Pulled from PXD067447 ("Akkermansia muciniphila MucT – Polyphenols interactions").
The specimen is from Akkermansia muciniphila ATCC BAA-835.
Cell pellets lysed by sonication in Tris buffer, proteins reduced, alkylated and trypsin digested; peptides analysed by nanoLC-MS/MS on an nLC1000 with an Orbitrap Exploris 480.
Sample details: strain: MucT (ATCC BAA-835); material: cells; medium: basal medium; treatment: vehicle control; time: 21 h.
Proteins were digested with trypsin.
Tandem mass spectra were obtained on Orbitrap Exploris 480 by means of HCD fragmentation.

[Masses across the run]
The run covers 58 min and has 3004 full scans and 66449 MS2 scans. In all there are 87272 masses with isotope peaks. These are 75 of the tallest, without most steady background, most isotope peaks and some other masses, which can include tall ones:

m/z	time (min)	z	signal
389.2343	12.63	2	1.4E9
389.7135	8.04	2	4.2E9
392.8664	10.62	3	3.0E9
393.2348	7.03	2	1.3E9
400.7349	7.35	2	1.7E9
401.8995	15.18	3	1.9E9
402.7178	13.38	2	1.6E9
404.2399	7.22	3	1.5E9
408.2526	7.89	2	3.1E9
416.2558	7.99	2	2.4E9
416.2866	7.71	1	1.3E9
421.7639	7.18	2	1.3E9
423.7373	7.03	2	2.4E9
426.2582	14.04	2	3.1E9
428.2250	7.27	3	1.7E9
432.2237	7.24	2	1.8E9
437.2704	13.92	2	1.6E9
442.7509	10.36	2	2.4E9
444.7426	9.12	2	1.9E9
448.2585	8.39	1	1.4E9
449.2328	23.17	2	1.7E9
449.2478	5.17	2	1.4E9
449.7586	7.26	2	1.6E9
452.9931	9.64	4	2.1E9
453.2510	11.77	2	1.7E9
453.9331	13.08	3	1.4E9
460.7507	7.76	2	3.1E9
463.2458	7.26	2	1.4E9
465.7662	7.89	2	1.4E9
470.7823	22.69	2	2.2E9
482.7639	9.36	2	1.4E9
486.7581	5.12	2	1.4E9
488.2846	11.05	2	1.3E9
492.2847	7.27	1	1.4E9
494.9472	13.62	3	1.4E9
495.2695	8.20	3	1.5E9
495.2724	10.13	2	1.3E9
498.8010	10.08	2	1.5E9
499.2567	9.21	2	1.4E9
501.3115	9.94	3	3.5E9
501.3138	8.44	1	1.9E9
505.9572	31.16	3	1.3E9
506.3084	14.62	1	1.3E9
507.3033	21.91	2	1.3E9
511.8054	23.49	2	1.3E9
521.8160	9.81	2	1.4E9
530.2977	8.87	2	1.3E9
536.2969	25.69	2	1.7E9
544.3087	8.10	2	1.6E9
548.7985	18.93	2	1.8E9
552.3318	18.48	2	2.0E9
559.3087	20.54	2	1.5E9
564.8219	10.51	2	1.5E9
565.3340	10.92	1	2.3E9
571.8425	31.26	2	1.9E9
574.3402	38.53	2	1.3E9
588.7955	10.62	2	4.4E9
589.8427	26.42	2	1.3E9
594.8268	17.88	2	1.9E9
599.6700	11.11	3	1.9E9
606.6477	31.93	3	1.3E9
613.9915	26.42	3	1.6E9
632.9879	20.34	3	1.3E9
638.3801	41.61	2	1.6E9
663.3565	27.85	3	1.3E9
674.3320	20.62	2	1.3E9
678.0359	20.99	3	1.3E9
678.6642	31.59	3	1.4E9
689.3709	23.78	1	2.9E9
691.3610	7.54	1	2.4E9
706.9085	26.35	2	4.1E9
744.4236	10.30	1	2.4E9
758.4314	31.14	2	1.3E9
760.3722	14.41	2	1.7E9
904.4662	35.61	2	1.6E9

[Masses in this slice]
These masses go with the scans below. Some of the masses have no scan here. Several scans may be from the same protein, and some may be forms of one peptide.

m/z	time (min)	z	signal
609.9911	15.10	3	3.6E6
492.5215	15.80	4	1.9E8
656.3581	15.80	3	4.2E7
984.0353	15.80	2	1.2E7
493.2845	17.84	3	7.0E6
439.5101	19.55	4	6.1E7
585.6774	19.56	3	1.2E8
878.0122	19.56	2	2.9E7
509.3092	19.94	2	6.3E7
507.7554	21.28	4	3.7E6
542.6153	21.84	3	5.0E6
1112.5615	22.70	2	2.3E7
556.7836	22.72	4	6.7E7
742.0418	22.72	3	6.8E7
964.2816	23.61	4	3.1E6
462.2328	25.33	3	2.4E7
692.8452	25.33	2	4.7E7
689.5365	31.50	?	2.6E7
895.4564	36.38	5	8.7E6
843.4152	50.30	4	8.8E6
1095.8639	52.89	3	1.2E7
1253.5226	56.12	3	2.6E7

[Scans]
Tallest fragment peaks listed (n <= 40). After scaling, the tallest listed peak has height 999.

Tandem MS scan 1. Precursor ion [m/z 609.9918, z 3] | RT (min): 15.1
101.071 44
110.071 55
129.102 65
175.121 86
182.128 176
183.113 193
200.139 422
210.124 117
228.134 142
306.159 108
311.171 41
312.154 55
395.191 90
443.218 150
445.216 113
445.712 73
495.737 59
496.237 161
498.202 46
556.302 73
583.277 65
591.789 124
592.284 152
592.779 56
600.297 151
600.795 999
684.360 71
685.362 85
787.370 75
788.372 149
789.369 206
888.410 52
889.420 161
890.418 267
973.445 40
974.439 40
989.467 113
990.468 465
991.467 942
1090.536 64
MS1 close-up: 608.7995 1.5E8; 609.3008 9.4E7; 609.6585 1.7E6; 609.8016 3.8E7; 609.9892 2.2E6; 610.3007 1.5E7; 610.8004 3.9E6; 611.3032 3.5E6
Candidate: LRPDLIYKGPM[Oxidation]NHEK picked at isotope +1 (0.40)
Peak annotations:
imm(H) 110.071
y1-H2O 129.102
b3-H2O 2+ 175.121

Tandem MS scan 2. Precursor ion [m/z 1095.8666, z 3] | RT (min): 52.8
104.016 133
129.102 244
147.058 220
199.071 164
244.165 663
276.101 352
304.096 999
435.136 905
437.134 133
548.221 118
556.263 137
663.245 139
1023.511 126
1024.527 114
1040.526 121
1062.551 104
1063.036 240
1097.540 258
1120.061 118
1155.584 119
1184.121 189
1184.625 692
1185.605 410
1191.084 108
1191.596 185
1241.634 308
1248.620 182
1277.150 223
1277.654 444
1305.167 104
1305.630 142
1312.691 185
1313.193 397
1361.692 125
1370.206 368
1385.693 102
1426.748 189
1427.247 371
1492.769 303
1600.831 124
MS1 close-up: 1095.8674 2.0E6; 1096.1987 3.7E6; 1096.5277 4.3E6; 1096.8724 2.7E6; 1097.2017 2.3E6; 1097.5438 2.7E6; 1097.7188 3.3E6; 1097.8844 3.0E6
Candidate: C[Propionamide]EMLDAANPETIDLVSKVFDEYMLKDPK (0.40)
Peak annotations:
y1-H2O 129.102
a1 147.058
y2 244.165
a2 276.101
b2 304.096
b3 435.136
b4 548.221
PETID internal 556.263
b5 663.245
y8 1023.511
y18-NH3 2+ 1062.551
y20 2+ 1184.121

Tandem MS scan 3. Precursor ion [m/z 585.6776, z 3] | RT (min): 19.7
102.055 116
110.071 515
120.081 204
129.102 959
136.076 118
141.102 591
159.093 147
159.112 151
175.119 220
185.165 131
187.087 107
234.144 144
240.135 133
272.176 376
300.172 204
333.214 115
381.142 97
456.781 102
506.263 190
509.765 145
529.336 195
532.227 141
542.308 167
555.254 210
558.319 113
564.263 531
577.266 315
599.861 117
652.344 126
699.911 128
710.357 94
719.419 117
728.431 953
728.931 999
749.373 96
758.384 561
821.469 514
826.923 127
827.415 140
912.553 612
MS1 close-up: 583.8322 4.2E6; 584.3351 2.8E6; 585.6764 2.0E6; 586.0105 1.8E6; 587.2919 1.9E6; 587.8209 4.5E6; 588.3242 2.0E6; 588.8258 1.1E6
Candidate: IWGSLSAKPGKTPVVSK (0.99)
Peak annotations:
y1-H2O 129.102
imm(W) 159.093
y2 234.144
a2 272.176
b2 300.172
y3 333.214
y9 2+ 456.781
y5 529.336
y12 2+ 599.861
y14 2+ 699.911
y15-H2O 2+ 719.419
y15 2+ 728.431
y15 2+ M+1 728.931
y16 2+ 821.469
y9 912.553

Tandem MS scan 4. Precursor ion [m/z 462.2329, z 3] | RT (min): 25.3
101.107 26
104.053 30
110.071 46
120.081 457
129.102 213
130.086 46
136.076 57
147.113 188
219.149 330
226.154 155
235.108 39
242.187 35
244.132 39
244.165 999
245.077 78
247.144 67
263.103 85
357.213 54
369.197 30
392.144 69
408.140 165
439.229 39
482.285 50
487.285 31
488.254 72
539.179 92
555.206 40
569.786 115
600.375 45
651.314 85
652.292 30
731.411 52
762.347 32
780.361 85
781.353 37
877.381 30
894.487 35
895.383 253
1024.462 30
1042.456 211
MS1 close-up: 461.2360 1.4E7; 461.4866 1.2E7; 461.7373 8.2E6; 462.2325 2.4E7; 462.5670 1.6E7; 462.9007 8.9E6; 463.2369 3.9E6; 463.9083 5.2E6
Candidate: VFDEYMLKDPK (0.99)
Peak annotations:
imm(K) 101.107
imm(M) 104.053
imm(F) 120.081
y1-H2O 129.102
y1-NH3 130.086
imm(Y) 136.076
y1 147.113
a2 219.149
y2-H2O 226.154
FD-CO internal 235.108
LK internal 242.187
y2 244.165
DE internal 245.077
b2 247.144
FD internal 263.103
LKD internal 357.213
FDE internal 392.144
DEY internal 408.140
y7-NH3 2+ 439.229
y4 487.285
MLKD internal 488.254
DEYM internal 539.179
FDEY internal 555.206
y5 600.375
y6 731.411
y7 894.487

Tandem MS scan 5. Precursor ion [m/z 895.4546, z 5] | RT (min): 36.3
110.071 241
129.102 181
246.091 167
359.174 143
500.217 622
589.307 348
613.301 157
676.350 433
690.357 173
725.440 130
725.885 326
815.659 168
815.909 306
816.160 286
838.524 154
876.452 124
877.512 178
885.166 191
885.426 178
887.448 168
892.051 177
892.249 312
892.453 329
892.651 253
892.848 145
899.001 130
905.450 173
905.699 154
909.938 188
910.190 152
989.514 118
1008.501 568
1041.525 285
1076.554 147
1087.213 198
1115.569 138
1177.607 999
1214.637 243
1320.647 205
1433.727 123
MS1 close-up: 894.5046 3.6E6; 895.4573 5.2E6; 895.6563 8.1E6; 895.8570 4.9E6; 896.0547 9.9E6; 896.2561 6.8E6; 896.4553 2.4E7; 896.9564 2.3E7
Candidate: LGRPVFADCGVVHVGADEFYGDKEDYRHFANAVLTHALKR (0.60)
Peak annotations:
imm(H) 110.071
CGVV internal 359.174
b13 2+ 676.350
y6 725.440
b14 2+ 725.885
y7 838.524
p-NH3 5+ 892.051
p-NH3 5+ M+1 892.249
p-NH3 5+ M+2 892.453
p-NH3 5+ M+3 892.651
y15 2+ 899.001
y26 3+ 1008.501
y27 3+ 1041.525
y18-NH3 2+ 1076.554
y28 3+ 1087.213
b11 1115.569
b12 1214.637
b39 3+ 1433.727

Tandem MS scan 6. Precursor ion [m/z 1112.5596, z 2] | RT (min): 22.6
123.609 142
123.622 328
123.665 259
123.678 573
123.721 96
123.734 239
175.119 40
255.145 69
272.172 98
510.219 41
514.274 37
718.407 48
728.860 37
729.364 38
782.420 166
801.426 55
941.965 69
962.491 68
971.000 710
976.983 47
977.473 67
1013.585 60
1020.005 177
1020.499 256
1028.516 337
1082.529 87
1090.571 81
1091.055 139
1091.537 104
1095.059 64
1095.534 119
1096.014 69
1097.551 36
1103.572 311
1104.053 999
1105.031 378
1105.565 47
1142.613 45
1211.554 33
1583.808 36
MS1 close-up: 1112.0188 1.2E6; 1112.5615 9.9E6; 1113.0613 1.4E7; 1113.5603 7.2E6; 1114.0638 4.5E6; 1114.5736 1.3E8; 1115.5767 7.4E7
Candidate: APDTFEQHRELVSSIGNAPR (0.90)
Peak annotations:
y1 175.119
y2-NH3 255.145
y2 272.172
y5 514.274
y14 2+ 782.420
y8 801.426
y17-NH3 2+ 962.491
y17 2+ 971.000
b18 2+ 976.983
y10 1013.585
y18-NH3 2+ 1020.005
y18-NH3 2+ M+1 1020.499
y18 2+ 1028.516
p-H2O 2+ 1103.572
p-NH3 2+ 1104.053
y11 1142.613
b10 1211.554

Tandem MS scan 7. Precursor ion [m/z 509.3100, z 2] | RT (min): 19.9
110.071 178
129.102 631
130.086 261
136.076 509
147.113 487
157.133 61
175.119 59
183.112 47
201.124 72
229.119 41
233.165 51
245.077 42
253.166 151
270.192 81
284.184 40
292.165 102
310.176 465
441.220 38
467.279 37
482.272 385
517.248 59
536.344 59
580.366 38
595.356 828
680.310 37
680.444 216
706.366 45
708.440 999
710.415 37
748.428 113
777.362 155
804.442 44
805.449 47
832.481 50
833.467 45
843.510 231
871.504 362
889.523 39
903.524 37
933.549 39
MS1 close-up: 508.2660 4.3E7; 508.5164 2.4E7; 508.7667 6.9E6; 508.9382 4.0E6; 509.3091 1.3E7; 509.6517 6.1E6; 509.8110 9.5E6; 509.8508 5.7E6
Candidate: LRPDLIYK (0.99)
Peak annotations:
y1-H2O 129.102
y1-NH3 130.086
imm(Y) 136.076
y1 147.113
DL-CO internal 201.124
DL internal 229.119
b2-NH3 253.166
b2 270.192
y2-H2O 292.165
y2 310.176
b4 482.272
y4 536.344
b5 595.356
a6 680.444
b6 708.440
y6 748.428
a7 843.510
b7 871.504

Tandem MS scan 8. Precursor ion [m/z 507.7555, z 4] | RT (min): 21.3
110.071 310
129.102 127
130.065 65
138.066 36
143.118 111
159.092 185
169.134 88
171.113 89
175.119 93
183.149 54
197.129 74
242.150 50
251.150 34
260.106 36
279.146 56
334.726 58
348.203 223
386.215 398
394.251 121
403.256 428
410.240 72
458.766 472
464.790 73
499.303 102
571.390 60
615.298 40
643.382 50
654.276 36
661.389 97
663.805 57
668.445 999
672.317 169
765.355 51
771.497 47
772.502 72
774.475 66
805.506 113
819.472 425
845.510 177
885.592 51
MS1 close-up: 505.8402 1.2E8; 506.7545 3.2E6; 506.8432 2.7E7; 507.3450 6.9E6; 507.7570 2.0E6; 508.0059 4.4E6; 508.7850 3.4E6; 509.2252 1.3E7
Candidate: MDRNHKGLYNNWIPNR (0.90)
Peak annotations:
imm(H) 110.071
imm(W) 159.092
y1 175.119
y3 386.215
y4 499.303
b10 2+ 615.298
b5 654.276
b11-NH3 2+ 663.805
b11 2+ 672.317
b12 2+ 765.355

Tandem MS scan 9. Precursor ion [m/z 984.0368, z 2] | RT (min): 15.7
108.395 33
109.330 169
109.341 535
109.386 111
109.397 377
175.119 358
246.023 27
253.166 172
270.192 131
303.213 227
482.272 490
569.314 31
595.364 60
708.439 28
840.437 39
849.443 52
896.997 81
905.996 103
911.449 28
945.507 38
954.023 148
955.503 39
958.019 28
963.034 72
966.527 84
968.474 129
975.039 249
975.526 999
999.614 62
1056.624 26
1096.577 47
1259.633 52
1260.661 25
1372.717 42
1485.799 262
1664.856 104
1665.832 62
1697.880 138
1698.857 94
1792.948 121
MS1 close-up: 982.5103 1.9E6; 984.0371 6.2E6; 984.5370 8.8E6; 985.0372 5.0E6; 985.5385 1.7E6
Against scan 7, this peptide measures about 949.45 Da heavier. The peaks in common include scan 7's b2, b4 and b6. Shifted by that mass: that scan's y1 to 1096.577 (y9 here), y2 to 1259.633 (y10 here), y4 to 1485.799 (y12 here), y6 to 1697.880 (y14 here).
Candidate: LRPDLIYKGPMNHEKR (0.99)
Peak annotations:
y1 175.119
b2-NH3 253.166
b2 270.192
y2 303.213
b4 482.272
y4 569.314
b6 708.439
y14-H2O 2+ 840.437
y14 2+ 849.443
y7 911.449
y8 968.474
p-H2O 2+ 975.039
p-NH3 2+ 975.526
b9 1056.624
y9 1096.577
y10 1259.633
y11 1372.717
y12 1485.799
b14 1664.856
y14 1697.880
b15 1792.948

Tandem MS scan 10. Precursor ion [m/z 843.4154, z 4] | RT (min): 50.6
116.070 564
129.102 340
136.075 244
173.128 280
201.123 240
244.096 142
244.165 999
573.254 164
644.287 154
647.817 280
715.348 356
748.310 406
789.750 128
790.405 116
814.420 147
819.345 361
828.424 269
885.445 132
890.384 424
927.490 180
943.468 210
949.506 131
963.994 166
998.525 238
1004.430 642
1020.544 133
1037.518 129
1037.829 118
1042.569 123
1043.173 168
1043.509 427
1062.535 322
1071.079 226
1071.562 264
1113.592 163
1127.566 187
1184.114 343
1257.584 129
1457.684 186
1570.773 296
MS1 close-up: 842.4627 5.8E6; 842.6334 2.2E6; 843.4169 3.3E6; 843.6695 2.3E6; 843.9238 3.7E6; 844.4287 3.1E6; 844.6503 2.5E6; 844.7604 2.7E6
Candidate: RCEMLDAANPETIDLVSKVFDEYMLKDPK (0.90)
Peak annotations:
y1-H2O 129.102
imm(Y) 136.075
y2 244.165
b6 748.310
y20 3+ 789.750
b7 819.345
b8 890.384
y16 2+ 963.994
b9 1004.430
y17 2+ 1020.544
y27 3+ 1037.829
b27 3+ 1043.173
b19 2+ 1043.509
y18-NH3 2+ 1062.535
y18 2+ 1071.079
y20 2+ 1184.114
Looks chimeric with: SLDQEAVEALTHYLP, 2+, precursor 843.42. Ions: y1 116.070, b2 201.123, b5 573.254, b6 644.287, y10 1113.592, b13 1457.684, b14 1570.773

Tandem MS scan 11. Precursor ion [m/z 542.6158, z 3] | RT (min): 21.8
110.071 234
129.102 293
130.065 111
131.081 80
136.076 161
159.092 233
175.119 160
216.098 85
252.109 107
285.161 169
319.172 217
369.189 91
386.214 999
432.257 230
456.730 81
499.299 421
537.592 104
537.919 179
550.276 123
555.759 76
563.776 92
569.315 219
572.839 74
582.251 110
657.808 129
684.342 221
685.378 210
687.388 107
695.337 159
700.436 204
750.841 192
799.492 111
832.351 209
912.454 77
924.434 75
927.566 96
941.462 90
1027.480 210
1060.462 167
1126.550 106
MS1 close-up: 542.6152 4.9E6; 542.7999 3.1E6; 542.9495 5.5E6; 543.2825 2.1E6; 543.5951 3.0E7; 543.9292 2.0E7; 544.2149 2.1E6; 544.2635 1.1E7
Relative to scan 8, the neutral mass is about 402.17 Da lighter. Recurring here: scan 8's y1, y3 and y4. Moved by the same mass: that scan's b5 to 252.109 (b2 here).
Candidate: NHKGLYNNWIPNR (0.90)
Peak annotations:
imm(H) 110.071
imm(Y) 136.076
imm(W) 159.092
y1 175.119
b2 252.109
y3-NH3 369.189
y3 386.214
y4 499.299
b9-NH3 2+ 555.759
y5 685.378
b8-NH3 924.434
b8 941.462

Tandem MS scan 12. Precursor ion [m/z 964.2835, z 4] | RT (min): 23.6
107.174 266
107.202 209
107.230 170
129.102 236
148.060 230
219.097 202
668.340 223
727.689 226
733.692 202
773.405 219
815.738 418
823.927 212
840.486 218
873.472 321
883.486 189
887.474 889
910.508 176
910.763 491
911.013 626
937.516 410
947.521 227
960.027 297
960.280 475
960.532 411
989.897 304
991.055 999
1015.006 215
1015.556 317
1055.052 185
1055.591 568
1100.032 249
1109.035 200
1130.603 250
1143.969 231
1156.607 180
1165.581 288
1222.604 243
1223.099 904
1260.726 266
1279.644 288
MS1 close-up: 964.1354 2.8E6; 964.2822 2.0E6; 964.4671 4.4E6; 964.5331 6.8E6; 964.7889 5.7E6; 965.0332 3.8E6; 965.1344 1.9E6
Candidate: TNPLHKWKDSQPLTVKPSSLPQKLDKPALGPNYR (0.60)
Peak annotations:
b11 2+ 668.340
b13 2+ 773.405
b14 2+ 823.927
y23 3+ 840.486
b15 2+ 873.472
y8 887.474
y32 4+ 910.508
y32 4+ M+1 910.763
y32 4+ M+2 911.013
b16 2+ 937.516
p-NH3 4+ 960.027
p-NH3 4+ M+1 960.280
p-NH3 4+ M+2 960.532
b26 3+ 989.897
y18 2+ 991.055
y9 1015.556
y10 1130.603

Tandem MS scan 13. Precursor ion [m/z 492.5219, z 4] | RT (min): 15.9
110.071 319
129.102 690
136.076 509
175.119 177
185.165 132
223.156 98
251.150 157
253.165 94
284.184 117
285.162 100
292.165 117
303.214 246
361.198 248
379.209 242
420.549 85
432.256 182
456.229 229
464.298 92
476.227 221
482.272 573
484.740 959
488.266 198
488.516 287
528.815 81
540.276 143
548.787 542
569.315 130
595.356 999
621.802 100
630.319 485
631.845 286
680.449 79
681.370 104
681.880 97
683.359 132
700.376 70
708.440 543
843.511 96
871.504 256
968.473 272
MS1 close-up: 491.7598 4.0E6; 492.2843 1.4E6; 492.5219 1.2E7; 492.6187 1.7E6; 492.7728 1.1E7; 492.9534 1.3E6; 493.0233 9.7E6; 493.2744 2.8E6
Same neutral mass as scan 9, at another charge and at about the same time. Recurring here: scan 9's b4, b6, y1, y2, y4 and y8.
Candidate: LRPDLIYKGPMNHEKR (0.99)
Peak annotations:
imm(H) 110.071
imm(Y) 136.076
y1 175.119
b2-NH3 253.165
y4 2+ 285.162
YK internal 292.165
y2 303.214
y10 3+ 420.549
y3 432.256
y7 2+ 456.229
y8-NH3 2+ 476.227
b4 482.272
y8 2+ 484.740
p-NH3 4+ 488.266
p-NH3 4+ M+1 488.516
b9 2+ 528.815
y9-NH3 2+ 540.276
y9 2+ 548.787
y4 569.315
b5 595.356
y10-NH3 2+ 621.802
y10 2+ 630.319
a6 680.449
y5 683.359
b6 708.440
a7 843.511
b7 871.504
y8 968.473

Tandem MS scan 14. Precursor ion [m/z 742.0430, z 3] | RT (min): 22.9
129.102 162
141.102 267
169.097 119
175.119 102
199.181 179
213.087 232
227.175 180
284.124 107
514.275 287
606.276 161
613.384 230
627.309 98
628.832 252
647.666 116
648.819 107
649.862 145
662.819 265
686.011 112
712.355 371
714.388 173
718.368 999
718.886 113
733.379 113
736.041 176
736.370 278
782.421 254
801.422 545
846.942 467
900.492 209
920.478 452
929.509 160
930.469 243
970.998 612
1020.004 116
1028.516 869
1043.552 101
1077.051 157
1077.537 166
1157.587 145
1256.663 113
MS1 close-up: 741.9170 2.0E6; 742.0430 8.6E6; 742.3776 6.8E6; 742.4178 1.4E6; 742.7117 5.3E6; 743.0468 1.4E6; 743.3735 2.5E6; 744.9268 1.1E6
The same neutral mass as scan 6, in a different charge state and at about the same time. The peaks in common include that scan's y1, y5, y8, y14 2+, y17 2+ and y18 2+.
Candidate: APDTFEQHRELVSSIGNAPR (0.99)
Peak annotations:
a2 141.102
b2 169.097
y1 175.119
PD internal 213.087
b3 284.124
y5 514.275
b10 2+ 606.276
y17 3+ 647.666
y12 2+ 649.862
b11 2+ 662.819
y18 3+ 686.011
b12 2+ 712.355
y7 714.388
p-H2O 3+ 736.041
p-NH3 3+ 736.370
y14 2+ 782.421
y8 801.422
y15 2+ 846.942
y9 900.492
y16 2+ 920.478
y17 2+ 970.998
y18-NH3 2+ 1020.004
y18 2+ 1028.516
y19 2+ 1077.051
Looks chimeric with: LIVNLSDDPKGGVR, 2+, precursor 741.92. Ions: b2 227.175, y9 930.469, y10 1043.552, y11 1157.587, y12 1256.663

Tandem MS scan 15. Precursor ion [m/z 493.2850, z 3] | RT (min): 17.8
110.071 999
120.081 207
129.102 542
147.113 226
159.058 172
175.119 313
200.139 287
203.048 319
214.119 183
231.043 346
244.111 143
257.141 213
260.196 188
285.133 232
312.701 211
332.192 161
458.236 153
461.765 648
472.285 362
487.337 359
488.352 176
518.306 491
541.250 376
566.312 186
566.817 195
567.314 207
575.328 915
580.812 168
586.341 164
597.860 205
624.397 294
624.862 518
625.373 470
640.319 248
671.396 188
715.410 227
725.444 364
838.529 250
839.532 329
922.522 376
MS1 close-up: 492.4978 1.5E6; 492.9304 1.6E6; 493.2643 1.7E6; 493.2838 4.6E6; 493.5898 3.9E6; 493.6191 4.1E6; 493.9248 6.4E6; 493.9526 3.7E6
Candidate: HFANAVLTHALKR (0.99)
Peak annotations:
imm(H) 110.071
imm(F) 120.081
y1 175.119
y3-NH3 2+ 200.139
a2 257.141
b2 285.133
y5 2+ 312.701
y4 487.337
b5 541.250
y5 624.397
b6 640.319
y6 725.444
y7 838.529

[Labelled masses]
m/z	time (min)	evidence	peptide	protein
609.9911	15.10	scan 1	LRPDLIYKGPM[Oxidation]NHEK picked at isotope +1 (only a guess)	Amuc_2136, if the peptide is right
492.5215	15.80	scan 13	LRPDLIYKGPMNHEKR	Amuc_2136
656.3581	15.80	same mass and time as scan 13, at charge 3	LRPDLIYKGPMNHEKR	Amuc_2136
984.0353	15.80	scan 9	LRPDLIYKGPMNHEKR	Amuc_2136
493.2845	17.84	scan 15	HFANAVLTHALKR	Amuc_2136
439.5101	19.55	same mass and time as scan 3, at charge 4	IWGSLSAKPGKTPVVSK	Amuc_2136
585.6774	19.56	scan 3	IWGSLSAKPGKTPVVSK	Amuc_2136
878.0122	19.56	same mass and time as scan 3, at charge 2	IWGSLSAKPGKTPVVSK	Amuc_2136
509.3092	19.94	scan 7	LRPDLIYK	Amuc_2136
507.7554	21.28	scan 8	MDRNHKGLYNNWIPNR	Amuc_2136
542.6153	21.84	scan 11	NHKGLYNNWIPNR	Amuc_2136
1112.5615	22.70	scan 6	APDTFEQHRELVSSIGNAPR	Amuc_2136
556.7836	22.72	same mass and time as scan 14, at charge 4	APDTFEQHRELVSSIGNAPR	Amuc_2136
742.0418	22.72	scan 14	APDTFEQHRELVSSIGNAPR	Amuc_2136
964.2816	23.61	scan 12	TNPLHKWKDSQPLTVKPSSLPQKLDKPALGPNYR (uncertain)	Amuc_2136, if the peptide is right
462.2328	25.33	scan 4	VFDEYMLKDPK	Amuc_2136
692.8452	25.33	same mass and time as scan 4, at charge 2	VFDEYMLKDPK	Amuc_2136
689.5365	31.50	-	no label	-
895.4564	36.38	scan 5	LGRPVFADCGVVHVGADEFYGDKEDYRHFANAVLTHALKR (uncertain)	Amuc_2136, if the peptide is right
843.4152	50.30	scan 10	RCEMLDAANPETIDLVSKVFDEYMLKDPK	Amuc_2136
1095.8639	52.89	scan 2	C[Propionamide]EMLDAANPETIDLVSKVFDEYMLKDPK (only a guess)	Amuc_2136, if the peptide is right
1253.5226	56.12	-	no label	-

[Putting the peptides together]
- Scans 3, 4, 6, 7, 8, 9, 10, 11, 13, 14 and 15: 9 peptides of Beta-hexosaminidase Amuc_2136 (Amuc_2136, B2UPR7). These scans cover residues 351-395, 423-435, 441-457, 500-515 and 573-592 of its 756 residues. Scans 1, 2, 5 and 12 may belong here too.